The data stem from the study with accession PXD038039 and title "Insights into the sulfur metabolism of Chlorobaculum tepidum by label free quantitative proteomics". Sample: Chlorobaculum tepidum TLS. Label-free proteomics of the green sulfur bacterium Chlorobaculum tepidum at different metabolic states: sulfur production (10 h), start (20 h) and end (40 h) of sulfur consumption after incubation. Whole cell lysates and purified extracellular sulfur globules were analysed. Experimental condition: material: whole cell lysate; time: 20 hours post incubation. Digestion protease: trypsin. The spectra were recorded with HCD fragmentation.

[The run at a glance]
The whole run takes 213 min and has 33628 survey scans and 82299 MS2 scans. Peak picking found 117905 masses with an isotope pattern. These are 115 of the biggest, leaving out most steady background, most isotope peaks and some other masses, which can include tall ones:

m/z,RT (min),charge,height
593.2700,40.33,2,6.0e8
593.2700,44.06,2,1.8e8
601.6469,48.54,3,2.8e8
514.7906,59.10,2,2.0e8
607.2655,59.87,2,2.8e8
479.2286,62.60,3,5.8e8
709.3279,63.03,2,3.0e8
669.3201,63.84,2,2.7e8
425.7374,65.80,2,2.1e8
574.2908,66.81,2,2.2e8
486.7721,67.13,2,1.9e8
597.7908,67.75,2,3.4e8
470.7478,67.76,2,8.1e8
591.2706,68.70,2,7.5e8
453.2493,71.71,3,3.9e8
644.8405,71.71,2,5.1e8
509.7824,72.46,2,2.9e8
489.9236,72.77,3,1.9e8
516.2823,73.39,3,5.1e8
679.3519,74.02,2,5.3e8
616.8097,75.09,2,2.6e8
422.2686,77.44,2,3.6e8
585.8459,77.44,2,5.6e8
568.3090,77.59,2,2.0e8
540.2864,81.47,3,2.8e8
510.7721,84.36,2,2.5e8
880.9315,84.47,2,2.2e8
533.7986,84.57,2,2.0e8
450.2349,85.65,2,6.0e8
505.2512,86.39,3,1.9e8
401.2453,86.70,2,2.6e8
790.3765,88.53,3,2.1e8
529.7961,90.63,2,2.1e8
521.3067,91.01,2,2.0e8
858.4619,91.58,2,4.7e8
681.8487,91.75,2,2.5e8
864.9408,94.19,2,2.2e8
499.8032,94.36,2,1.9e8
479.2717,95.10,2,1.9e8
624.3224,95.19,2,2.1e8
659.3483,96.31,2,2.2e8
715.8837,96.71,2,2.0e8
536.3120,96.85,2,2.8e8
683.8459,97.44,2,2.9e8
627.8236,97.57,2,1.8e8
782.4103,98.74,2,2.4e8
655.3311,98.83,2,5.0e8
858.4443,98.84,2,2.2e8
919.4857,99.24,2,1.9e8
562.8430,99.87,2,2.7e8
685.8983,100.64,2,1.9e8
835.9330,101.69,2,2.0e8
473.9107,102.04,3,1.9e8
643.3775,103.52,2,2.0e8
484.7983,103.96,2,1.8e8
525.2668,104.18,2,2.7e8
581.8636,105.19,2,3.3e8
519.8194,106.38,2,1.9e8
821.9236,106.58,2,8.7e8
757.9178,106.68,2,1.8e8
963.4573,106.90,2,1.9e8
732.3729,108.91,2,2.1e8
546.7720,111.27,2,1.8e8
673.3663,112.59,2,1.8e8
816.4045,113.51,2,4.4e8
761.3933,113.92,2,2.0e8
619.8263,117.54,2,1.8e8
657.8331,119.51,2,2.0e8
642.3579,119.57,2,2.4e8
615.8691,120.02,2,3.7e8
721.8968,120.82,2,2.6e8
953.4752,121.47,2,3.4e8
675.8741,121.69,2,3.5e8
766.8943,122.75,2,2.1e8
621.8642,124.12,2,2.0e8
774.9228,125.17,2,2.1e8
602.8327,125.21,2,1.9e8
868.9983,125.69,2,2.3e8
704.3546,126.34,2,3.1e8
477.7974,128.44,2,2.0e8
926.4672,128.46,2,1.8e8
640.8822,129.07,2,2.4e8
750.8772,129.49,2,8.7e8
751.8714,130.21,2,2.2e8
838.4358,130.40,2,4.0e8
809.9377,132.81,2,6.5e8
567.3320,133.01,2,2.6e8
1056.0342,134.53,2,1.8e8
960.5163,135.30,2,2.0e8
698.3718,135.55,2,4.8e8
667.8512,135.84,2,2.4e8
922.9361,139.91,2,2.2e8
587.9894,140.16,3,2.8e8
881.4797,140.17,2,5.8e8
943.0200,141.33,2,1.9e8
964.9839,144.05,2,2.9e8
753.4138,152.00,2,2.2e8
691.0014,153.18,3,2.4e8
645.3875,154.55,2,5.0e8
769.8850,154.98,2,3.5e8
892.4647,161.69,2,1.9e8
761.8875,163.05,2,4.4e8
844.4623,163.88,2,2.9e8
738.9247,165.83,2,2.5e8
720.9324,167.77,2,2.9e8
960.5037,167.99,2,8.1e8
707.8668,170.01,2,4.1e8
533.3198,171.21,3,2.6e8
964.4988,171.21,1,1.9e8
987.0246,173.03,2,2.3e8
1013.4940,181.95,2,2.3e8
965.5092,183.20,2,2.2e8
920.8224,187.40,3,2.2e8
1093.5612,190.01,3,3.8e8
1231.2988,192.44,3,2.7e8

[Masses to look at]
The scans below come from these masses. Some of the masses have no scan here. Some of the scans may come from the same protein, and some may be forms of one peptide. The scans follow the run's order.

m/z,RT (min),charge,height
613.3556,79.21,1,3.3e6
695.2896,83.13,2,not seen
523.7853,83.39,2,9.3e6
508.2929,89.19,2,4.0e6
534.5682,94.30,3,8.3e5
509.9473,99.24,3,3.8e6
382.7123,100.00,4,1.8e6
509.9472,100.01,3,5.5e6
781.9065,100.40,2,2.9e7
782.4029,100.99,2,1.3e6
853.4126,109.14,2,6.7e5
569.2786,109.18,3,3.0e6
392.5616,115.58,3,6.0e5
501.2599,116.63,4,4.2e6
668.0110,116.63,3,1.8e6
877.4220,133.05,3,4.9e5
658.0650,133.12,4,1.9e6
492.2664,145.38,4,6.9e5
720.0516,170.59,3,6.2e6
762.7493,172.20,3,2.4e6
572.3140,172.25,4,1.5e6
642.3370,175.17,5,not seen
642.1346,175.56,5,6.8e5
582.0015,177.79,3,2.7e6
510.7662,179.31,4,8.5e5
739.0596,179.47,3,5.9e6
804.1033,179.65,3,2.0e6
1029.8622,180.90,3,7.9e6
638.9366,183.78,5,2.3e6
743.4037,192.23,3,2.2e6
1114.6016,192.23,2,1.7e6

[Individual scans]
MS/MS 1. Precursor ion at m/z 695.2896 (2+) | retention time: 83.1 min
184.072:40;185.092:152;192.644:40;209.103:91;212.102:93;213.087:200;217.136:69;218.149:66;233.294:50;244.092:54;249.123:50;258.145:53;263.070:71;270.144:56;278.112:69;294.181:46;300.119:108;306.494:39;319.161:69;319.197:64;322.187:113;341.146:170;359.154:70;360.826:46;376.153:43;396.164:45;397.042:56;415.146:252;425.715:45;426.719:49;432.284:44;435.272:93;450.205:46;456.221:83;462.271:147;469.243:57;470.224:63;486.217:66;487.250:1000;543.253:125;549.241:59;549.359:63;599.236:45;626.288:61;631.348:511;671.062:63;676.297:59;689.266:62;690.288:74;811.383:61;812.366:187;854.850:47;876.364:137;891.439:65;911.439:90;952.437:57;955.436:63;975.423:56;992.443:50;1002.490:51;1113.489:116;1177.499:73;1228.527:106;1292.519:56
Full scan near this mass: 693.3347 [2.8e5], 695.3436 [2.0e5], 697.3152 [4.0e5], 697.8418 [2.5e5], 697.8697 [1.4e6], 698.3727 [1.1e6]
Sequence: PDSDVWM[Oxidation]SHGDK
Posterior probability: 0.98
From: GMP synthase [glutamine-hydrolyzing] (guaA, Q8KFZ5)
Fragment annotation:
319.161,y3
456.221,y4
543.253,y5
690.288,y6
876.364,y7
1177.499,y10
1292.519,y11
213.087,b2
300.119,b3
415.146,b4
626.288,y6-CH4SO
812.366,y7-CH4SO
911.439,y8-CH4SO
1113.489,y10-CH4SO
1228.527,y11-CH4SO
185.092,a2

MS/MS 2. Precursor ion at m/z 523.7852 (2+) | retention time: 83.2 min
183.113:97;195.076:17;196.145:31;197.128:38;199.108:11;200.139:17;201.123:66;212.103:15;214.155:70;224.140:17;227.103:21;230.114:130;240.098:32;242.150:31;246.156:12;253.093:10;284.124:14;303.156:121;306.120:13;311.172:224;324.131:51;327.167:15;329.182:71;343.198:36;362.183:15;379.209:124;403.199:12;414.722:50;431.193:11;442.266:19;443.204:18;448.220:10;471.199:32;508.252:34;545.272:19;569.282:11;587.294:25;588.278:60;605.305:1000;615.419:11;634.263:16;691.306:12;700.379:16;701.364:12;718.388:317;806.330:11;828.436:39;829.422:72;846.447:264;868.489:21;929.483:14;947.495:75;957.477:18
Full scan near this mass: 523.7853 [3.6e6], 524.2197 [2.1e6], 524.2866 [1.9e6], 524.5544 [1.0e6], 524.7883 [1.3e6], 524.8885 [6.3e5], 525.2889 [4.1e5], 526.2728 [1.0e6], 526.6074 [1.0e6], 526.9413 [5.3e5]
Sequence: VTQLPEGFR
Posterior probability: 0.99
From: GMP synthase [glutamine-hydrolyzing] (guaA, Q8KFZ5)
Fragment annotation:
379.209,y3
508.252,y4
605.305,y5
303.156,y5++
718.388,y6
846.447,y7
947.495,y8
201.123,b2
329.182,b3
442.266,b4
362.183,y3-NH3
587.294,y5-H2O
588.278,y5-NH3
700.379,y6-H2O
701.364,y6-NH3
828.436,y7-H2O
829.422,y7-NH3
414.722,y7-H2O++
929.483,y8-H2O
183.113,b2-H2O
311.172,b3-H2O
199.108,internal-PE-CO
212.103,internal-TQ-H2O
214.155,internal-QL-CO
227.103,internal-PE
230.114,internal-TQ
242.150,internal-QL
284.124,internal-PEG
343.198,internal-TQL
431.193,internal-PEGF

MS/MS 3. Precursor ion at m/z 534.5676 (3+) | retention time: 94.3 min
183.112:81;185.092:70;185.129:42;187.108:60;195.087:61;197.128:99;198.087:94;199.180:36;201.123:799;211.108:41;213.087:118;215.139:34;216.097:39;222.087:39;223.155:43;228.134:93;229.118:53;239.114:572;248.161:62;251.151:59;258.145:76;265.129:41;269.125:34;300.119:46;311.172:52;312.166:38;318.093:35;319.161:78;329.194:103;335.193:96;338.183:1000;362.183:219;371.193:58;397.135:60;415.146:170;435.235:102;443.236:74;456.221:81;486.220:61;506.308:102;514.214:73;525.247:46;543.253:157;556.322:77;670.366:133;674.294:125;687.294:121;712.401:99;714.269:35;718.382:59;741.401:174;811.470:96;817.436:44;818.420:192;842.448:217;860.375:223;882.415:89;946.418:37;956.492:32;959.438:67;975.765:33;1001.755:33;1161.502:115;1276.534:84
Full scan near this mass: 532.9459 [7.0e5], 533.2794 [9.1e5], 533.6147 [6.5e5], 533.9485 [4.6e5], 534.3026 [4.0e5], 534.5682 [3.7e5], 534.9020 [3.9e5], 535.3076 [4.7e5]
Against scan 1, this peptide measures about 212.12 Da heavier. Shared peaks include scan 1's y3, y4 and y5.
Sequence: DIPDSDVWMSHGDK
Posterior probability: 0.99
From: GMP synthase [glutamine-hydrolyzing] (guaA, Q8KFZ5)
Fragment annotation:
319.161,y3
456.221,y4
543.253,y5
674.294,y6
860.375,y7
959.438,y8
1161.502,y10
1276.534,y11
687.294,y12++
229.118,b2
525.247,y5-H2O
211.108,b2-H2O
201.123,a2
300.119,internal-PDS
318.093,internal-DSD
415.146,internal-PDSD
514.214,internal-PDSDV

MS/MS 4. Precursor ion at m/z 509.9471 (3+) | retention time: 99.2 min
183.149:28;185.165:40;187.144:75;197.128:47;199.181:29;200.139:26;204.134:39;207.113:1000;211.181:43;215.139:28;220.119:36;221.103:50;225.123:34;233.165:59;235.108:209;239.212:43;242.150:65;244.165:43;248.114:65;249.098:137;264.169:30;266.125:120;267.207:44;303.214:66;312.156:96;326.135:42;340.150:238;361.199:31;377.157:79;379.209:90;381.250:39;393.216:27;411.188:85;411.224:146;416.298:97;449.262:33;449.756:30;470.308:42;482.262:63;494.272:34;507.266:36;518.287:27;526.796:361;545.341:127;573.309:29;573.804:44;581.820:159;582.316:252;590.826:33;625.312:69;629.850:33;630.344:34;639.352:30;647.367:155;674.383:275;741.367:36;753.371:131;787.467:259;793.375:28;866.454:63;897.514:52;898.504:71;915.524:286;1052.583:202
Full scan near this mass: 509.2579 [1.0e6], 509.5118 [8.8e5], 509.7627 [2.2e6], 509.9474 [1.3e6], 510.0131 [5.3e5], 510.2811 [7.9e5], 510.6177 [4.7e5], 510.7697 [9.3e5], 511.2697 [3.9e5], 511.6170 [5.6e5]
Sequence: SFIQHQIEEIKR
Posterior probability: 0.99
From: GMP synthase [glutamine-hydrolyzing] (guaA, Q8KFZ5)
Fragment annotation:
303.214,y2
416.298,y3
545.341,y4
674.383,y5
787.467,y6
915.524,y7
1052.583,y8
526.796,y8++
590.826,y9++
647.367,y10++
235.108,b2
741.367,b6
200.139,y3-NH3++
264.169,y4-H2O++
897.514,y7-H2O
898.504,y7-NH3
449.262,y7-H2O++
449.756,y7-NH3++
518.287,y8-NH3++
581.820,y9-H2O++
582.316,y9-NH3++
207.113,a2
242.150,internal-IQ
266.125,internal-QH
379.209,internal-IQH
507.266,internal-IQHQ
Likely interfering peptide: GPIQMTFAR, charge 2, m/z 510.77; its peaks: y4 494.272, y5 625.312, y6 753.371, y7 866.454

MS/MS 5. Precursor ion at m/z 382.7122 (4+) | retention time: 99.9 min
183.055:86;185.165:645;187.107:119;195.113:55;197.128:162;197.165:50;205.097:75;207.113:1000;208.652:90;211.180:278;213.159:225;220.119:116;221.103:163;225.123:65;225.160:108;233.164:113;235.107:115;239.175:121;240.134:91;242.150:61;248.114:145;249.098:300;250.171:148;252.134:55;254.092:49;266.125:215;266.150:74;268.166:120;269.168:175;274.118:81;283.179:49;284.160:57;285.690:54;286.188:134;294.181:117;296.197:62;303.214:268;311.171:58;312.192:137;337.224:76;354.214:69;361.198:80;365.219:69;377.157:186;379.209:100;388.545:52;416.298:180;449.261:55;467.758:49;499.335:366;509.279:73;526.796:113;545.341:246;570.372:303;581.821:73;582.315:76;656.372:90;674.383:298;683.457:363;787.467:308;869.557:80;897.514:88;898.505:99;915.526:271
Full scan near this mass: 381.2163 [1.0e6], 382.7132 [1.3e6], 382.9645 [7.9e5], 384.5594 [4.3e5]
The same neutral mass as scan 4, at another charge. Recurring here: that scan's b2, y2, y3, y4, y5, y6, y7 and y8++.
Sequence: SFIQHQIEEIKR
Posterior probability: 0.99
From: GMP synthase [glutamine-hydrolyzing] (guaA, Q8KFZ5)
Fragment annotation:
303.214,y2
416.298,y3
208.652,y3++
545.341,y4
674.383,y5
787.467,y6
915.526,y7
526.796,y8++
235.107,b2
286.188,y2-NH3
656.372,y5-H2O
897.514,y7-H2O
898.505,y7-NH3
449.261,y7-H2O++
581.821,y9-H2O++
582.315,y9-NH3++
207.113,a2
379.209,internal-IQH
Likely interfering peptide: AGFSVLAPVKR, charge 3, m/z 382.23; its peaks: y4 499.335, y5 570.372, y6 683.457, y8 869.557

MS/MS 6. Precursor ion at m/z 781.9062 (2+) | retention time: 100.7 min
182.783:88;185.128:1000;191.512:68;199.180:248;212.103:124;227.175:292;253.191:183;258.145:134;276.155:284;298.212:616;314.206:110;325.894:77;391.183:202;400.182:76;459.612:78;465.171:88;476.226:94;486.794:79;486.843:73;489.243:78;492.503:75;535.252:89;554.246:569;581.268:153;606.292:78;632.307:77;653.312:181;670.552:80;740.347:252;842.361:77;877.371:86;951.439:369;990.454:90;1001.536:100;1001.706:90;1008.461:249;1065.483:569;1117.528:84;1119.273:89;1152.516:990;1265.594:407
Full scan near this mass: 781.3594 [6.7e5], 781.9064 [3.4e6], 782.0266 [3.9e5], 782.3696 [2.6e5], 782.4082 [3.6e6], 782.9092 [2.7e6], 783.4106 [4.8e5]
Sequence: AIILSGGPNSVYDEK
Posterior probability: 0.99
From: GMP synthase [glutamine-hydrolyzing] (guaA, Q8KFZ5)
Fragment annotation:
276.155,y2
391.183,y3
554.246,y4
653.312,y5
740.347,y6
951.439,y8
476.226,y8++
1008.461,y9
1065.483,y10
1152.516,y11
1265.594,y12
185.128,b2
298.212,b3
258.145,y2-H2O
990.454,y9-H2O
199.180,internal-II-CO
212.103,internal-PN
227.175,internal-II
314.206,internal-ILS

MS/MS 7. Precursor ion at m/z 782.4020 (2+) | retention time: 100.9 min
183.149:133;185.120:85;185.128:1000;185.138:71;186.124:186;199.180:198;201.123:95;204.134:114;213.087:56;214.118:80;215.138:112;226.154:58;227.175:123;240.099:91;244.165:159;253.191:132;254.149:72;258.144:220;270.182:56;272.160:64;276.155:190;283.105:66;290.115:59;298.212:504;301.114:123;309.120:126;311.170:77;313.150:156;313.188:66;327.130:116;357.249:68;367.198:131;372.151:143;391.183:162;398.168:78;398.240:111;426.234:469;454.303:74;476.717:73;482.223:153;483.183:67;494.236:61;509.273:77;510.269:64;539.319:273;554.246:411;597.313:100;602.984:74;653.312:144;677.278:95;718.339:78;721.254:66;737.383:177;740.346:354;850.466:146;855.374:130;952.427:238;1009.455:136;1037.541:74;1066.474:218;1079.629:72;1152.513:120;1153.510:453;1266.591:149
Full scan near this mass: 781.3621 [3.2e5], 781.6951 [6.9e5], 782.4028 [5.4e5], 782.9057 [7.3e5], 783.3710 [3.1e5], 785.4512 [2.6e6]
Relative to scan 6, the neutral mass is about 0.99 Da heavier. Recurring here: that scan's b2, b3, y2, y3, y4, y5 and y6. Shifted by that mass, divided by the ion's charge: that scan's y8 to 952.427, y8++ to 476.717, y9 to 1009.455, y10 to 1066.474, y11 to 1153.510.
Sequence: AIILSGGPN[Deamidated]SVYDEK
Posterior probability: 0.99
From: GMP synthase [glutamine-hydrolyzing] (guaA, Q8KFZ5)
Fragment annotation:
276.155,y2
391.183,y3
554.246,y4
653.312,y5
740.346,y6
855.374,y7
952.427,y8
476.717,y8++
1009.455,y9
1066.474,y10
1153.510,y11
1266.591,y12
185.128,b2
298.212,b3
258.144,y2-H2O
199.180,internal-II-CO
201.123,internal-LS
213.087,internal-PN[Deamidated]
227.175,internal-II
327.130,internal-GGPN[Deamidated]
677.278,internal-PN[Deamidated]SVYD

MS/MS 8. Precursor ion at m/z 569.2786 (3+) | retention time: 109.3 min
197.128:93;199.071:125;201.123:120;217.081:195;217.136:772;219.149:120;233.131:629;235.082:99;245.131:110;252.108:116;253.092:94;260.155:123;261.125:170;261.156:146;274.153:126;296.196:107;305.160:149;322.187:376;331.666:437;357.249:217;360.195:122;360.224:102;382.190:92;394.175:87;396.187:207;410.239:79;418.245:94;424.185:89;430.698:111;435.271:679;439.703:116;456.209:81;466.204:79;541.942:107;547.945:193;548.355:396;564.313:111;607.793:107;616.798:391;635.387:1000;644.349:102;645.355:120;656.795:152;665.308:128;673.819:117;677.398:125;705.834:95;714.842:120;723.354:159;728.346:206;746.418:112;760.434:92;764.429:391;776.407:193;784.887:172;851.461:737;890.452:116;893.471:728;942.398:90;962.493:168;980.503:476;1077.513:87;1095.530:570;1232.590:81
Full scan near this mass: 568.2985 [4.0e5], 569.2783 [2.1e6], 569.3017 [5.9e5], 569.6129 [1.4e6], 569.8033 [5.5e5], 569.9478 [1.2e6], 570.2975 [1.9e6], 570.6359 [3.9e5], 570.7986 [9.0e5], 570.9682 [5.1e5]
Sequence: M[Oxidation]LVNHDESESLLFR
Posterior probability: 0.99
From: GMP synthase [glutamine-hydrolyzing] (guaA, Q8KFZ5)
Fragment annotation:
322.187,y2
435.271,y3
548.355,y4
635.387,y5
764.429,y6
851.461,y7
980.503,y8
1095.530,y9
1232.590,y10
616.798,y10++
673.819,y11++
723.354,y12++
261.125,b2
360.195,b3
942.398,b8
305.160,y2-NH3
418.245,y3-NH3
746.418,y6-H2O
962.493,y8-H2O
1077.513,y9-H2O
607.793,y10-H2O++
665.308,y11-NH3++
714.842,y12-NH3++
197.128,b2-CH4SO
296.196,b3-CH4SO
410.239,b4-CH4SO
233.131,a2
547.945,precursor-CH4SO+++
199.071,internal-ES-H2O
201.123,internal-SL
217.081,internal-ES
252.108,internal-NH
253.092,internal-HD
466.204,internal-VNHD
Likely interfering peptide: MISELGFVNK, charge 2, m/z 569.30; its peaks: b2 245.131, y2 261.156, y3 360.224, y5 564.313, y6 677.398, y8 893.471

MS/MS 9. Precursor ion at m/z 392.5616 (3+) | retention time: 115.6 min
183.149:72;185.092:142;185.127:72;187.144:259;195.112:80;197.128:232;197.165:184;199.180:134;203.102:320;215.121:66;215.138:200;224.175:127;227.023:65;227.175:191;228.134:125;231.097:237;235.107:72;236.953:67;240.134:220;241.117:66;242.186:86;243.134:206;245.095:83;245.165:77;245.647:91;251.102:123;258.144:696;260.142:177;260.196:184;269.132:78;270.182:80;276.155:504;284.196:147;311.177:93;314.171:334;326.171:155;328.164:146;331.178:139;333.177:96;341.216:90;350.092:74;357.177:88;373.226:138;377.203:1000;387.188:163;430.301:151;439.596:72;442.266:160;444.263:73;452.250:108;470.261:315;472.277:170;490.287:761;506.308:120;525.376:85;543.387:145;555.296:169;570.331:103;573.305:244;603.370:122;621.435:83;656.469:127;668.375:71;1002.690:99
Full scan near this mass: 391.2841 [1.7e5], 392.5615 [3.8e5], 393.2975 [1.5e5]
Sequence: MKIEALLTEK
Posterior probability: 0.99
From: PTS system, IIA component (CT0235, Q8KFT7)
Fragment annotation:
276.155,y2
377.203,y3
490.287,y4
245.647,y4++
603.370,y5
260.142,b2
373.226,b3
573.305,b5
258.144,y2-H2O
472.277,y4-H2O
555.296,b5-H2O
668.375,b6-H2O
314.171,internal-IEA
442.266,internal-KIEA

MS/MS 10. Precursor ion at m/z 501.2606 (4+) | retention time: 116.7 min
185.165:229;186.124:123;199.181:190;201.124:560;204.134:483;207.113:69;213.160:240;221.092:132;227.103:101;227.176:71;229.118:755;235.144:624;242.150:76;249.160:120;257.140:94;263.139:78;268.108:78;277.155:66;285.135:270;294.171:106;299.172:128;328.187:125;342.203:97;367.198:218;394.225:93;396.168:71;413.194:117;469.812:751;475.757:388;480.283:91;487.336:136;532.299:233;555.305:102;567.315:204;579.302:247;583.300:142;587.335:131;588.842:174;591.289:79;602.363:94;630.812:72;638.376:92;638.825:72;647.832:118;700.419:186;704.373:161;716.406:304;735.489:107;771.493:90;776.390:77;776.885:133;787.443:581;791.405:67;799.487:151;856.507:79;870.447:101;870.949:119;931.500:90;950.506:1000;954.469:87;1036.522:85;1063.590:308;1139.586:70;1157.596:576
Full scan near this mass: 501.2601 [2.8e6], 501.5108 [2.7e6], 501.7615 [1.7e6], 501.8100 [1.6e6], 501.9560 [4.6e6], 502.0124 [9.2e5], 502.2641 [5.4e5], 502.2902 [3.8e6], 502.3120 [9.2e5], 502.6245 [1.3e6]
Sequence: VYGLQFHPEVQHSLYGK
Posterior probability: 0.99
From: GMP synthase [glutamine-hydrolyzing] (guaA, Q8KFZ5)
Fragment annotation:
204.134,y2
367.198,y3
480.283,y4
567.315,y5
704.373,y6
931.500,y8
1157.596,y10
579.302,y10++
647.832,y11++
870.447,y15++
263.139,b2
186.124,y2-H2O
1139.586,y10-H2O
638.825,y11-H2O++
776.390,y13-H2O++
776.885,y13-NH3++
235.144,a2
299.172,internal-GLQ
413.194,internal-QFH
591.289,internal-PEVQH
870.949,y15++ isotope
Likely interfering peptide: RGLLM[Oxidation]LVGK, charge 2, m/z 501.81; its peaks: b5 587.335, b6 700.419, b7 799.487, b8 856.507

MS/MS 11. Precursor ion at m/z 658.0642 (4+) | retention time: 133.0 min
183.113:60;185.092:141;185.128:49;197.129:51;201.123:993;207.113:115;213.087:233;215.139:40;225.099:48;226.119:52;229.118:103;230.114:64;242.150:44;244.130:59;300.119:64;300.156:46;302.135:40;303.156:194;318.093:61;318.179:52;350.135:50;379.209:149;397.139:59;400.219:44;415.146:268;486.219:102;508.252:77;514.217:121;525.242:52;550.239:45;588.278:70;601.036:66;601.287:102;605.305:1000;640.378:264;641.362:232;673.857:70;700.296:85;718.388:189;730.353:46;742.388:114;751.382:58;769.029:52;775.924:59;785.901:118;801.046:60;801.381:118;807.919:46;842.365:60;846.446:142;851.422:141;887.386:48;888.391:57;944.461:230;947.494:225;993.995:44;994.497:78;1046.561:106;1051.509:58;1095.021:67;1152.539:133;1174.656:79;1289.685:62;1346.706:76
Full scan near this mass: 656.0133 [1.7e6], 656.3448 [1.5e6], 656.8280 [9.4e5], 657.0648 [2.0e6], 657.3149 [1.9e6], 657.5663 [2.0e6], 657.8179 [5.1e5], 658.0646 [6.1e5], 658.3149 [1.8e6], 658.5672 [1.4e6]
Compared with scan 2, the neutral mass is about 1582.67 Da heavier. The peaks in common include scan 2's y3, y4, y5, y5++, y6, y7 and y8.
Sequence: DIPDSDVWMSHGDKVTQLPEGFR
Posterior probability: 0.99
From: GMP synthase [glutamine-hydrolyzing] (guaA, Q8KFZ5)
Fragment annotation:
379.209,y3
508.252,y4
605.305,y5
303.156,y5++
718.388,y6
846.446,y7
947.494,y8
1046.561,y9
1174.656,y10
1289.685,y11
1346.706,y12
673.857,y12++
742.388,y13++
785.901,y14++
851.422,y15++
944.461,y16++
993.995,y17++
1051.509,y18++
1095.021,y19++
730.353,y19+++
1152.539,y20++
801.046,y21+++
601.036,y21++++
229.118,b2
588.278,y5-NH3
201.123,a2
185.092,internal-PD-CO
213.087,internal-PD
225.099,internal-SH
230.114,internal-TQ
242.150,internal-QL
244.130,internal-DK
300.119,internal-PDS
302.135,internal-SDV
318.093,internal-DSD
400.219,internal-GDKV
415.146,internal-PDSD
514.217,internal-PDSDV
700.296,internal-PDSDVW
601.287,y21++++ isotope
801.381,y21+++ isotope
994.497,y17++ isotope

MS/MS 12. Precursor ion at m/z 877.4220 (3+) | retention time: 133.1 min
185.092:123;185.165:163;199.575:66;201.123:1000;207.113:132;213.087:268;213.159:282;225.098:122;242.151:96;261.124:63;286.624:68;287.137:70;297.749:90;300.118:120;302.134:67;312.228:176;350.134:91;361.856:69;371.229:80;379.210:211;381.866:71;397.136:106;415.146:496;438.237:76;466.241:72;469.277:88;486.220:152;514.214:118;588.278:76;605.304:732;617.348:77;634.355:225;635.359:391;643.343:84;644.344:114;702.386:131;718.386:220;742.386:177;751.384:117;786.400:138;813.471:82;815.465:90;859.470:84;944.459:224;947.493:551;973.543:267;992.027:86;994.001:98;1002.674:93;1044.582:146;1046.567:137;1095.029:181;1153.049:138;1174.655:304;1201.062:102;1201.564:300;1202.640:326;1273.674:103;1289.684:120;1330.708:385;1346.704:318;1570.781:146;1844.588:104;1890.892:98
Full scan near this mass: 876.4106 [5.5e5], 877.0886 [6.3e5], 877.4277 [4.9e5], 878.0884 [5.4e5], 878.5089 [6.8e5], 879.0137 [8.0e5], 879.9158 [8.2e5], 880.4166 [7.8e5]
Sequence: DIPDSDVWMSHGDKVTQLPEGFR via the M+1 peak
Posterior probability: 0.90
From: GMP synthase [glutamine-hydrolyzing] (guaA, Q8KFZ5)
Fragment annotation:
379.210,y3
605.304,y5
718.386,y6
947.493,y8
1046.567,y9
1174.655,y10
1289.684,y11
1346.704,y12
742.386,y13++
1570.781,y14
944.459,y16++
994.001,y17++
1095.029,y19++
1201.062,y21++
588.278,y5-NH3
201.123,a2
300.118,internal-PDS
302.134,internal-SDV
415.146,internal-PDSD
514.214,internal-PDSDV
1201.564,y21++ isotope

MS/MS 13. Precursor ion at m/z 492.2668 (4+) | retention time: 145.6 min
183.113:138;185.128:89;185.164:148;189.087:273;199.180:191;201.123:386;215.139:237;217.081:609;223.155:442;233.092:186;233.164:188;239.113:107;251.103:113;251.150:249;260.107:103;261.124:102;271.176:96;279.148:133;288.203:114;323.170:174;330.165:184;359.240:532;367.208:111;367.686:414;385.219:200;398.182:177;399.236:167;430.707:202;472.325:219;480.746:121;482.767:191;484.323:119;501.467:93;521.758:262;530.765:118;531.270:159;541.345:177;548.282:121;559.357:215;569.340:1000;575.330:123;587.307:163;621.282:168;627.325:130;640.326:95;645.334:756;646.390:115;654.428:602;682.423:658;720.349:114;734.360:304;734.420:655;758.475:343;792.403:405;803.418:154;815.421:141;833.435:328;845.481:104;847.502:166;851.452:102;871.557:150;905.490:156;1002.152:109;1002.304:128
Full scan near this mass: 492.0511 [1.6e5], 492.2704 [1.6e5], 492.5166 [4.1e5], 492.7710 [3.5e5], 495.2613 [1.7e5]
Sequence: IREIGIYSEIFPYHTK
Posterior probability: 0.99
From: GMP synthase [glutamine-hydrolyzing] (guaA, Q8KFZ5)
Fragment annotation:
385.219,y3
548.282,y4
645.334,y5
323.170,y5++
792.403,y6
905.490,y7
399.236,b3
569.340,b5
682.423,b6
845.481,b7
367.208,y3-H2O
627.325,y5-H2O
541.345,a5
654.428,a6
330.165,internal-SEI
398.182,internal-PYH

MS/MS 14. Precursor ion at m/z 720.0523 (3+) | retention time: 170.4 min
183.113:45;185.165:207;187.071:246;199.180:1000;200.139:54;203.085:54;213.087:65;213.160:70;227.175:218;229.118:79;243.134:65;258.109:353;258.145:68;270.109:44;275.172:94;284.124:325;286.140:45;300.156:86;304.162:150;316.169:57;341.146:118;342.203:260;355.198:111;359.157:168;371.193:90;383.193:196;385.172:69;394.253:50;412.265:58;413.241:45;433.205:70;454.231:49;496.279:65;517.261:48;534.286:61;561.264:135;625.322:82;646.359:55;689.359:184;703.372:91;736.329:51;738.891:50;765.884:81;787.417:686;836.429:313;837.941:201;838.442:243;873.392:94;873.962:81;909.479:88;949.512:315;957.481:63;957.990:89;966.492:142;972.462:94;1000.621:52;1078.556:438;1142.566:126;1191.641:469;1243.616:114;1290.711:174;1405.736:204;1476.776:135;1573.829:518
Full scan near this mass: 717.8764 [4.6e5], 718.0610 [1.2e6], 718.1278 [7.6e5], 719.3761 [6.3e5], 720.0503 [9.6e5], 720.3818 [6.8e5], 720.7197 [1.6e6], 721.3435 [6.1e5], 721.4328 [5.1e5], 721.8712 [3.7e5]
Sequence: LIDAATPADVLELFKQEER
Posterior probability: 0.99
From: PTS system, IIA component (CT0235, Q8KFT7)
Fragment annotation:
304.162,y2
433.205,y3
561.264,y4
689.359,y5
836.429,y6
949.512,y7
1078.556,y8
1191.641,y9
1290.711,y10
1405.736,y11
703.372,y11++
1476.776,y12
738.891,y12++
1573.829,y13
787.417,y13++
837.941,y14++
966.492,y17++
227.175,b2
342.203,b3
413.241,b4
957.481,y17-H2O++
199.180,a2
185.165,internal-VL-CO
187.071,internal-DA
213.160,internal-VL
229.118,internal-ID
243.134,internal-LE
258.109,internal-QE
284.124,internal-PAD
286.140,internal-ADV
300.156,internal-IDA
359.157,internal-DAAT
371.193,internal-IDAA
383.193,internal-PADV
385.172,internal-TPAD
496.279,internal-PADVL
625.322,internal-PADVLE
838.442,y14++ isotope
957.990,y17-H2O++ isotope

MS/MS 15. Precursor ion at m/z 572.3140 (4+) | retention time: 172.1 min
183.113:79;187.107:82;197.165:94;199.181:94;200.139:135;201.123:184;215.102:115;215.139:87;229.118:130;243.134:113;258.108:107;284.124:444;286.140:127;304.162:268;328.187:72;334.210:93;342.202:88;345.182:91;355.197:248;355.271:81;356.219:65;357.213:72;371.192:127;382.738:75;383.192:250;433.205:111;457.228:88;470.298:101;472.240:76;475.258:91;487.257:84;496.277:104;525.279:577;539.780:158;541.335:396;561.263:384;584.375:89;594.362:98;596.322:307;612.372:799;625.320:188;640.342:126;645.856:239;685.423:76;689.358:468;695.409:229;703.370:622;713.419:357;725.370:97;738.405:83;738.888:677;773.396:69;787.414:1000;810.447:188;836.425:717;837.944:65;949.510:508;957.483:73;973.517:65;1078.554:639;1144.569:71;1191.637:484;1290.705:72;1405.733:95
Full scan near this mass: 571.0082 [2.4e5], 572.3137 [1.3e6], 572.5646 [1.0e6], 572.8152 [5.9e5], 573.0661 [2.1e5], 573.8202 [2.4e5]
Against scan 14, this peptide measures about 128.09 Da heavier. Recurring here: that scan's y8, y9, y10, y11, y11++, y12++, y13++ and y14++. Moved by the same mass: scan 14's b2 to 355.271 (b3 here), b3 to 470.298 (b4 here), b4 to 541.335 (b5 here).
Sequence: KLIDAATPADVLELFKQEER
Posterior probability: 0.99
From: PTS system, IIA component (CT0235, Q8KFT7)
Fragment annotation:
304.162,y2
433.205,y3
561.263,y4
689.358,y5
345.182,y5++
836.425,y6
949.510,y7
475.258,y7++
1078.554,y8
539.780,y8++
1191.637,y9
596.322,y9++
1290.705,y10
645.856,y10++
1405.733,y11
703.370,y11++
738.888,y12++
787.414,y13++
525.279,y13+++
837.944,y14++
355.271,b3
470.298,b4
541.335,b5
612.372,b6
713.419,b7
357.213,b7++
957.483,y17-H2O++
594.362,b6-H2O
695.409,b7-H2O
584.375,a6
685.423,a7
187.107,internal-DV-CO
201.123,internal-ID-CO
215.102,internal-DV
215.139,internal-LE-CO
229.118,internal-ID
243.134,internal-LE
258.108,internal-QE
284.124,internal-PAD
286.140,internal-ADV
328.187,internal-DVL
342.202,internal-LID
356.219,internal-LEL
371.192,internal-IDAA
383.192,internal-PADV
457.228,internal-DVLE
496.277,internal-PADVL
625.320,internal-PADVLE

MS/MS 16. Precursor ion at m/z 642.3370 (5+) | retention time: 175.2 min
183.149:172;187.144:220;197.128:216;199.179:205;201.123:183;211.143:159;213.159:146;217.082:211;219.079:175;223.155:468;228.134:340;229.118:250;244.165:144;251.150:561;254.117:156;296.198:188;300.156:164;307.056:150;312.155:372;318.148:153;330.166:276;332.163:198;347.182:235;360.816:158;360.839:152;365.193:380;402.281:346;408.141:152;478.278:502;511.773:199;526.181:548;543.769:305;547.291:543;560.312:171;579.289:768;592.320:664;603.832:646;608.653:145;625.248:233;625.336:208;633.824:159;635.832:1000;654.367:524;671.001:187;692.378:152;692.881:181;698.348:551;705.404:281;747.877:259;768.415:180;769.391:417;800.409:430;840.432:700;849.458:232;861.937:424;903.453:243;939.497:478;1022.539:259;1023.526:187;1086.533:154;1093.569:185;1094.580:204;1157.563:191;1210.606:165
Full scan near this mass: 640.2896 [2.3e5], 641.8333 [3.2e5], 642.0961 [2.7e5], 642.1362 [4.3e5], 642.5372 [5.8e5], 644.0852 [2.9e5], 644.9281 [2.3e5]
Sequence: HINLNLGSSSKDEVIDTLIAM[Oxidation]VADHDKVR via the M+1 peak
Posterior probability: 0.99
From: PTS system, IIA component (CT0235, Q8KFT7)
Fragment annotation:
402.281,y3
654.367,y5
769.391,y6
840.432,y7
939.497,y8
1086.533,y9
543.769,y9++
1157.563,y10
579.289,y10++
635.832,y11++
692.378,y12++
800.409,y14++
251.150,b2
365.193,b3
478.278,b4
592.320,b5
705.404,b6
849.458,b8
1023.526,b10
633.824,b12++
698.348,b13++
747.877,b14++
861.937,b16++
1022.539,y9-CH4SO
511.773,y9-CH4SO++
1093.569,y10-CH4SO
547.291,y10-CH4SO++
603.832,y11-CH4SO++
768.415,y14-CH4SO++
347.182,b3-H2O
903.453,b17-H2O++
223.155,a2
201.123,internal-EV-CO
213.159,internal-VI
217.082,internal-DT
219.079,internal-AM[Oxidation]
228.134,internal-IN
229.118,internal-EV
312.155,internal-IDT-H2O
318.148,internal-AM[Oxidation]V
330.166,internal-IDT
332.163,internal-IAM[Oxidation]
692.881,y12++ isotope
1094.580,y10-CH4SO isotope

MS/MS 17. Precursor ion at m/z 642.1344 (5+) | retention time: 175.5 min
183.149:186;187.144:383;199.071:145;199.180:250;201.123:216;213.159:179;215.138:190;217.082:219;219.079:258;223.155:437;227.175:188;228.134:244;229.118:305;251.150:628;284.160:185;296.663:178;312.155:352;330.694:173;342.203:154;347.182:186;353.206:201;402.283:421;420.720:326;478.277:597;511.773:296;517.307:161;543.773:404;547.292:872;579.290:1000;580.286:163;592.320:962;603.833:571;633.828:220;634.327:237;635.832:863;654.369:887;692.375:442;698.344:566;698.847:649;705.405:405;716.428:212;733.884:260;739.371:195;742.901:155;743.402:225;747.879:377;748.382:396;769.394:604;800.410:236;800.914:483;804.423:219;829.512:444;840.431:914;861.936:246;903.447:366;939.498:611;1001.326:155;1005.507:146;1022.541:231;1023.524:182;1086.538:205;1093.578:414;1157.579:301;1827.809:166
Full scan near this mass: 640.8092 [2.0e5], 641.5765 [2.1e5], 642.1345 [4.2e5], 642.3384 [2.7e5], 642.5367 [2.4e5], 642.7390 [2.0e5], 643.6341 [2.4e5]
Sequence: HINLNLGSSSKDEVIDTLIAM[Oxidation]VADHDKVR
Posterior probability: 0.99
From: PTS system, IIA component (CT0235, Q8KFT7)
Fragment annotation:
402.283,y3
517.307,y4
654.369,y5
769.394,y6
840.431,y7
420.720,y7++
939.498,y8
1086.538,y9
543.773,y9++
1157.579,y10
579.290,y10++
635.832,y11++
692.375,y12++
742.901,y13++
800.410,y14++
251.150,b2
478.277,b4
592.320,b5
296.663,b5++
705.405,b6
353.206,b6++
1023.524,b10
633.828,b12++
698.344,b13++
747.879,b14++
804.423,b15++
861.936,b16++
1022.541,y9-CH4SO
511.773,y9-CH4SO++
1093.578,y10-CH4SO
547.292,y10-CH4SO++
603.833,y11-CH4SO++
733.884,y13-H2O++
347.182,b3-H2O
1005.507,b10-H2O
739.371,b14-NH3++
903.447,b17-H2O++
223.155,a2
187.144,internal-TL-CO
199.071,internal-DT-H2O
199.180,internal-LI-CO
201.123,internal-EV-CO
213.159,internal-VI
215.138,internal-TL
217.082,internal-DT
219.079,internal-AM[Oxidation]
227.175,internal-LI
228.134,internal-IN
229.118,internal-EV
342.203,internal-EVI
634.327,b12++ isotope
698.847,b13++ isotope
743.402,y13++ isotope
748.382,b14++ isotope

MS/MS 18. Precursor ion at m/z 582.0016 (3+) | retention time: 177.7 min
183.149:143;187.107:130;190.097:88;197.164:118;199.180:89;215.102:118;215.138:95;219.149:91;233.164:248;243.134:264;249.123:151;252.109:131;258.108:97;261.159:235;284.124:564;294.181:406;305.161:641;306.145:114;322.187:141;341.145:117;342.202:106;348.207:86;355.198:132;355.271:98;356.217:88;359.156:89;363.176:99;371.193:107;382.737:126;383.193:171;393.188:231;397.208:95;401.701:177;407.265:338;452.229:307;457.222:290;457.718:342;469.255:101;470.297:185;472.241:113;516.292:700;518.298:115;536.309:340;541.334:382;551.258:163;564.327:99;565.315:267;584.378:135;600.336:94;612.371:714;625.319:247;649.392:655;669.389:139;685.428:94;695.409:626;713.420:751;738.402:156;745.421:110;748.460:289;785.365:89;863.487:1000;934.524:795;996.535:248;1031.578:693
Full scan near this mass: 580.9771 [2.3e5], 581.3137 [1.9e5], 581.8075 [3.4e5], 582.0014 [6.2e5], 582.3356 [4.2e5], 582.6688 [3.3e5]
Relative to scan 15, the neutral mass is about 542.24 Da lighter. Shared peaks include scan 15's b3, b4, b5, b6 and b7. Moved by the same mass: that scan's y6 to 294.181 (y2 here), y7 to 407.265 (y3 here), y8 to 536.309 (y4 here), y9 to 649.392 (y5 here), y10 to 748.460 (y6 here).
Sequence: KLIDAATPADVLELFK
Posterior probability: 0.99
From: PTS system, IIA component (CT0235, Q8KFT7)
Fragment annotation:
294.181,y2
407.265,y3
536.309,y4
649.392,y5
748.460,y6
863.487,y7
934.524,y8
1031.578,y9
516.292,y9++
355.271,b3
470.297,b4
541.334,b5
612.371,b6
713.420,b7
996.535,b10
518.298,y4-H2O
695.409,b7-H2O
348.207,b7-H2O++
584.378,a6
685.428,a7
187.107,internal-DV-CO
215.102,internal-DV
215.138,internal-LE-CO
233.164,internal-LF-CO
243.134,internal-LE
258.108,internal-DAA
261.159,internal-LF
284.124,internal-PAD
342.202,internal-LID
356.217,internal-LEL
359.156,internal-DAAT
371.193,internal-IDAA
383.193,internal-PADV
625.319,internal-PADVLE

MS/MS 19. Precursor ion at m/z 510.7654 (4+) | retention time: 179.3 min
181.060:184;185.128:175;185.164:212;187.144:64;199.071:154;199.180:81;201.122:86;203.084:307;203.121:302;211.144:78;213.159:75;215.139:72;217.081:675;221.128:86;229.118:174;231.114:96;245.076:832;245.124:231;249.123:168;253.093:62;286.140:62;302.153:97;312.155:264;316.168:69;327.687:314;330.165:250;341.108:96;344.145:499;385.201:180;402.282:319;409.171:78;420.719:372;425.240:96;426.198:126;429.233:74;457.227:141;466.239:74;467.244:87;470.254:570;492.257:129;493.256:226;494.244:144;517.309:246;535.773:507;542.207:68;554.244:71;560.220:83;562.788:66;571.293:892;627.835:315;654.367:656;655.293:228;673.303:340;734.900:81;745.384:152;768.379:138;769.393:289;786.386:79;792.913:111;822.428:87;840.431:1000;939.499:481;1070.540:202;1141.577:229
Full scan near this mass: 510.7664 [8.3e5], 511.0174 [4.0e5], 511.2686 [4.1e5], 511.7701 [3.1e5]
Relative to scan 17, the neutral mass is about 1166.60 Da lighter. Recurring here: scan 17's y3, y4, y5, y6, y7, y7++ and y8.
Sequence: DEVIDTLIAMVADHDKVR
Posterior probability: 0.99
From: PTS system, IIA component (CT0235, Q8KFT7)
Fragment annotation:
402.282,y3
517.309,y4
654.367,y5
327.687,y5++
769.393,y6
385.201,y6++
840.431,y7
420.719,y7++
939.499,y8
470.254,y8++
1070.540,y9
535.773,y9++
1141.577,y10
571.293,y10++
627.835,y11++
734.900,y13++
245.076,b2
344.145,b3
457.227,b4
673.303,b6
786.386,b7
822.428,y7-H2O
554.244,b5-H2O
655.293,b6-H2O
768.379,b7-H2O
217.081,a2
429.233,a4
185.128,internal-IA
185.164,internal-VI-CO
187.144,internal-TL-CO
201.122,internal-EV-CO
203.084,internal-AM
203.121,internal-MV-CO
213.159,internal-VI
215.139,internal-TL
229.118,internal-EV
231.114,internal-MV
253.093,internal-DH
286.140,internal-VAD
302.153,internal-AMV
312.155,internal-IDT-H2O
316.168,internal-IAM
330.165,internal-IDT

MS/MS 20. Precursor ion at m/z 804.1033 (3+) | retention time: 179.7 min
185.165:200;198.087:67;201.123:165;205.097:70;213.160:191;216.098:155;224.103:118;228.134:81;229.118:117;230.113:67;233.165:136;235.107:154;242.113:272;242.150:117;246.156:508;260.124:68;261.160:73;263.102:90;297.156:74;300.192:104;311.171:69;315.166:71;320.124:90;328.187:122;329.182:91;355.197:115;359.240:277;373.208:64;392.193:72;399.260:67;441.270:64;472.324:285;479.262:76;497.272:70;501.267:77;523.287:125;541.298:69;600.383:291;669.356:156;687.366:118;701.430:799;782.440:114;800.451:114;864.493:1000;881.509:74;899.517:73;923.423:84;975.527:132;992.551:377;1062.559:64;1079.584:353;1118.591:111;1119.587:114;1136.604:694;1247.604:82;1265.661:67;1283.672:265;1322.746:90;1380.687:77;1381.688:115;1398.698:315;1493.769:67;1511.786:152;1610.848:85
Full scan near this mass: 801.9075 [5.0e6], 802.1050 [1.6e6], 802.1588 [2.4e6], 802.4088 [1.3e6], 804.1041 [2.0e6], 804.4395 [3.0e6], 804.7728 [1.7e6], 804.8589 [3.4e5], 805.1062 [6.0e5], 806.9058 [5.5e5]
Sequence: ATSLQSVIVLDFGSQYTQLIAR
Posterior probability: 0.99
From: GMP synthase [glutamine-hydrolyzing] (guaA, Q8KFZ5)
Fragment annotation:
246.156,y2
359.240,y3
472.324,y4
600.383,y5
701.430,y6
864.493,y7
992.551,y8
1079.584,y9
1136.604,y10
1283.672,y11
1398.698,y12
1511.786,y13
1610.848,y14
260.124,b3
373.208,b4
501.267,b5
687.366,b7
800.451,b8
899.517,b9
975.527,y8-NH3
1062.559,y9-NH3
1118.591,y10-H2O
1119.587,y10-NH3
1265.661,y11-H2O
1380.687,y12-H2O
1493.769,y13-H2O
242.113,b3-H2O
355.197,b4-H2O
669.356,b7-H2O
782.440,b8-H2O
881.509,b9-H2O
185.165,internal-VI-CO
198.087,internal-QS-H2O
201.123,internal-SL
205.097,internal-FG
213.160,internal-VI
216.098,internal-QS
229.118,internal-LD
230.113,internal-TQ
235.107,internal-DF-CO
242.150,internal-LQ
263.102,internal-DF
297.156,internal-QSV-H2O
300.192,internal-SVI
311.171,internal-SLQ-H2O
315.166,internal-QSV
320.124,internal-DFG
328.187,internal-VLD
329.182,internal-SLQ
399.260,internal-SVIV
441.270,internal-IVLD
1381.688,y12-H2O isotope

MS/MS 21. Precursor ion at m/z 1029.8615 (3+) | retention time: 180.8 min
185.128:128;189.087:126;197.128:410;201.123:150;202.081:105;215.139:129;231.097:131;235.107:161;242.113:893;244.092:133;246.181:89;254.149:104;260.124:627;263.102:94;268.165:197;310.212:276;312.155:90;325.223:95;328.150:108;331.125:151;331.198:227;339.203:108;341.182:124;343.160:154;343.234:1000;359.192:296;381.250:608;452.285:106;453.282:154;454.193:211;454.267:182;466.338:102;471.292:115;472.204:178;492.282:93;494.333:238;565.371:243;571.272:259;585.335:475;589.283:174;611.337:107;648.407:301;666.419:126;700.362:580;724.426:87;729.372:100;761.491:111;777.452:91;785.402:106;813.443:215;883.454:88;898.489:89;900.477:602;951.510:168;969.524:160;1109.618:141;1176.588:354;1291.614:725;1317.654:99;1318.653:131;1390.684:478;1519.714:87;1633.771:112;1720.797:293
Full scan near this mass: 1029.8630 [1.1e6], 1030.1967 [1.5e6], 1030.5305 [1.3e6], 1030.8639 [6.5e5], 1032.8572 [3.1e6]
Sequence: TSAVTEPVLALATLSNEVDFESIDNQPVK
Posterior probability: 0.99
From: PTS system, IIA component (CT0235, Q8KFT7)
Fragment annotation:
246.181,y2
343.234,y3
471.292,y4
585.335,y5
700.362,y6
813.443,y7
900.477,y8
1176.588,y10
1291.614,y11
1390.684,y12
1519.714,y13
1633.771,y14
1720.797,y15
189.087,b2
260.124,b3
359.192,b4
589.283,b6
785.402,b8
898.489,b9
969.524,b10
325.223,y3-H2O
453.282,y4-H2O
454.267,y4-NH3
883.454,y8-NH3
242.113,b3-H2O
341.182,b4-H2O
571.272,b6-H2O
951.510,b10-H2O
331.198,a4
185.128,internal-LA
197.128,internal-PV
201.123,internal-VT
202.081,internal-SN
215.139,internal-TL
231.097,internal-TE
235.107,internal-DF-CO
244.092,internal-NE
263.102,internal-DF
310.212,internal-PVL
328.150,internal-TEP
331.125,internal-SNE
343.160,internal-NEV
381.250,internal-PVLA
494.333,internal-PVLAL
565.371,internal-PVLALA

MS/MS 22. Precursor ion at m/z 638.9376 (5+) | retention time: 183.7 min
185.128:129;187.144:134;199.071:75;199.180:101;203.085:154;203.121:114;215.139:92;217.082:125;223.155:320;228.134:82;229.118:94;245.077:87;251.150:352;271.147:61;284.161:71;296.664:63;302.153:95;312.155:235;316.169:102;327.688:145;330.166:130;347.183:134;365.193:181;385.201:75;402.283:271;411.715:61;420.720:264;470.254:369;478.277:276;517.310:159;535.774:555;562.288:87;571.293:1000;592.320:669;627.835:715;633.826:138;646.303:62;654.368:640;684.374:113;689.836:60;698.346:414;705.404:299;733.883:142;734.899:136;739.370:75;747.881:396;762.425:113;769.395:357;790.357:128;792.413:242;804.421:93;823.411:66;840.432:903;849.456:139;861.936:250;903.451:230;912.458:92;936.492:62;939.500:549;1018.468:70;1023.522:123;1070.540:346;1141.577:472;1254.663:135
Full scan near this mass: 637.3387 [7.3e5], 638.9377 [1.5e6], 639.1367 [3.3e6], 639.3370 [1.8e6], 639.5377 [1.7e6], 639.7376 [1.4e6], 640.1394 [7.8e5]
Relative to scan 17, this peptide measures about 15.98 Da lighter. Recurring here: that scan's b16++, y3, y4, y5, y6, y7, y7++ and y8. Shifted by that mass, divided by the ion's charge: scan 17's y9 to 1070.540, y9++ to 535.774, y10 to 1141.577, y10++ to 571.293, y11++ to 627.835.
Sequence: HINLNLGSSSKDEVIDTLIAMVADHDKVR
Posterior probability: 0.99
From: PTS system, IIA component (CT0235, Q8KFT7)
Fragment annotation:
402.283,y3
517.310,y4
654.368,y5
327.688,y5++
769.395,y6
385.201,y6++
840.432,y7
420.720,y7++
939.500,y8
470.254,y8++
1070.540,y9
535.774,y9++
1141.577,y10
571.293,y10++
1254.663,y11
627.835,y11++
684.374,y12++
734.899,y13++
792.413,y14++
251.150,b2
365.193,b3
478.277,b4
592.320,b5
296.664,b5++
705.404,b6
762.425,b7
849.456,b8
936.492,b9
1023.522,b10
633.826,b12++
698.346,b13++
747.881,b14++
804.421,b15++
861.936,b16++
912.458,b17++
823.411,y7-NH3
411.715,y7-H2O++
562.288,y10-H2O++
347.183,b3-H2O
689.836,b13-NH3++
739.370,b14-NH3++
903.451,b17-H2O++
223.155,a2
185.128,internal-IA
187.144,internal-TL-CO
199.071,internal-DT-H2O
203.085,internal-AM
215.139,internal-TL
217.082,internal-DT
228.134,internal-IN
229.118,internal-EV
245.077,internal-DE
302.153,internal-AMV
312.155,internal-IDT-H2O
316.169,internal-IAM
330.166,internal-IDT

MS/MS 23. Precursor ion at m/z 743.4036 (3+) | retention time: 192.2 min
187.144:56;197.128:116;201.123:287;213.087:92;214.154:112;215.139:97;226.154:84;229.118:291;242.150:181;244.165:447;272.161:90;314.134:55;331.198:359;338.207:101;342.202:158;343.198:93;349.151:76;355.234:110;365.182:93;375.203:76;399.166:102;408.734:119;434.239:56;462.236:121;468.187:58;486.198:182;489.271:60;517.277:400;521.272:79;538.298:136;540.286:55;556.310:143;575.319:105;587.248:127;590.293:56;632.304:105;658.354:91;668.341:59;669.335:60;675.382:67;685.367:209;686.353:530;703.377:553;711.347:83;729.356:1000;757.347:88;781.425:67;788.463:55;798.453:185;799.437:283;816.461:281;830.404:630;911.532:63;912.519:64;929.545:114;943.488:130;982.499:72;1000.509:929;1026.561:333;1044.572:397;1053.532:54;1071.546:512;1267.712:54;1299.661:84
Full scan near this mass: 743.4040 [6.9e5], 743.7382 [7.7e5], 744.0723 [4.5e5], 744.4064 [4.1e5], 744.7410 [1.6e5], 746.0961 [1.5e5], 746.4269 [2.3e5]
Sequence: QLLSNFLIDIAGITPDWSPK
Posterior probability: 0.99
From: GMP synthase [glutamine-hydrolyzing] (guaA, Q8KFZ5)
Fragment annotation:
244.165,y2
331.198,y3
517.277,y4
632.304,y5
729.356,y6
365.182,y6++
830.404,y7
943.488,y8
1000.509,y9
1071.546,y10
1299.661,y12
242.150,b2
355.234,b3
556.310,b5
703.377,b6
816.461,b7
929.545,b8
1044.572,b9
226.154,y2-H2O
711.347,y6-H2O
982.499,y9-H2O
1053.532,y10-H2O
338.207,b3-NH3
538.298,b5-H2O
685.367,b6-H2O
686.353,b6-NH3
798.453,b7-H2O
799.437,b7-NH3
911.532,b8-H2O
912.519,b8-NH3
1026.561,b9-H2O
1267.712,b12-H2O
214.154,a2
675.382,a6
788.463,a7
187.144,internal-IT-CO
197.128,internal-IT-H2O
201.123,internal-LS
213.087,internal-PD
215.139,internal-IT
229.118,internal-ID
272.161,internal-GIT
314.134,internal-TPD
342.202,internal-LID
343.198,internal-AGIT
349.151,internal-SNF
375.203,internal-NFL
399.166,internal-PDW
462.236,internal-LSNF
486.198,internal-PDWS
489.271,internal-FLID

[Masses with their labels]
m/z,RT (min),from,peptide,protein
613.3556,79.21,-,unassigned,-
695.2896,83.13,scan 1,PDSDVWM[Oxidation]SHGDK,guaA
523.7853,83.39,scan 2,VTQLPEGFR,guaA
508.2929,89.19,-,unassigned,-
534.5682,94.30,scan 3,DIPDSDVWMSHGDK,guaA
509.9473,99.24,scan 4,SFIQHQIEEIKR,guaA
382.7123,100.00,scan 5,SFIQHQIEEIKR,guaA
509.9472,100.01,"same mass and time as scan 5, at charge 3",SFIQHQIEEIKR,guaA
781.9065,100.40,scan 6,AIILSGGPNSVYDEK,guaA
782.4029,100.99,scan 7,AIILSGGPN[Deamidated]SVYDEK,guaA
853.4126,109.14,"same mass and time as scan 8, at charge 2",M[Oxidation]LVNHDESESLLFR,guaA
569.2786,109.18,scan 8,M[Oxidation]LVNHDESESLLFR,guaA
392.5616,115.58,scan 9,MKIEALLTEK,"PTS system, IIA component (Q8KFT7)"
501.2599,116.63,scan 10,VYGLQFHPEVQHSLYGK,guaA
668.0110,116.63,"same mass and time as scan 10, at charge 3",VYGLQFHPEVQHSLYGK,guaA
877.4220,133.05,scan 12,DIPDSDVWMSHGDKVTQLPEGFR via the M+1 peak,guaA
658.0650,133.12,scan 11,DIPDSDVWMSHGDKVTQLPEGFR,guaA
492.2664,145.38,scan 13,IREIGIYSEIFPYHTK,guaA
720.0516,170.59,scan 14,LIDAATPADVLELFKQEER,"PTS system, IIA component (Q8KFT7)"
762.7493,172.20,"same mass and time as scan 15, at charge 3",KLIDAATPADVLELFKQEER,"PTS system, IIA component (Q8KFT7)"
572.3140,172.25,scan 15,KLIDAATPADVLELFKQEER,"PTS system, IIA component (Q8KFT7)"
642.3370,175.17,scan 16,HINLNLGSSSKDEVIDTLIAM[Oxidation]VADHDKVR via the M+1 peak,"PTS system, IIA component (Q8KFT7)"
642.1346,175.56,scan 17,HINLNLGSSSKDEVIDTLIAM[Oxidation]VADHDKVR,"PTS system, IIA component (Q8KFT7)"
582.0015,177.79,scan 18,KLIDAATPADVLELFK,"PTS system, IIA component (Q8KFT7)"
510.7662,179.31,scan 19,DEVIDTLIAMVADHDKVR,"PTS system, IIA component (Q8KFT7)"
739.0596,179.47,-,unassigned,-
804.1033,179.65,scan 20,ATSLQSVIVLDFGSQYTQLIAR,guaA
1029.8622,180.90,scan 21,TSAVTEPVLALATLSNEVDFESIDNQPVK,"PTS system, IIA component (Q8KFT7)"
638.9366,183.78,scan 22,HINLNLGSSSKDEVIDTLIAMVADHDKVR,"PTS system, IIA component (Q8KFT7)"
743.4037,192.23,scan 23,QLLSNFLIDIAGITPDWSPK,guaA
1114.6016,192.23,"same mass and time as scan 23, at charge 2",QLLSNFLIDIAGITPDWSPK,guaA

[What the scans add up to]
- Scans 1, 2, 3, 4, 5, 6, 7, 8, 10, 11, 12, 13, 20 and 23: 11 peptides of GMP synthase [glutamine-hydrolyzing] (guaA, Q8KFZ5). These scans cover residues 2-23, 25-40, 51-65, 111-147 and 171-219 of its 516 residues.
- Scans 9, 14, 15, 16, 17, 18, 19, 21 and 22: 7 peptides of PTS system, IIA component (CT0235, Q8KFT7). These scans cover residues 12-50, 81-109 and 143-162 of its 167 residues.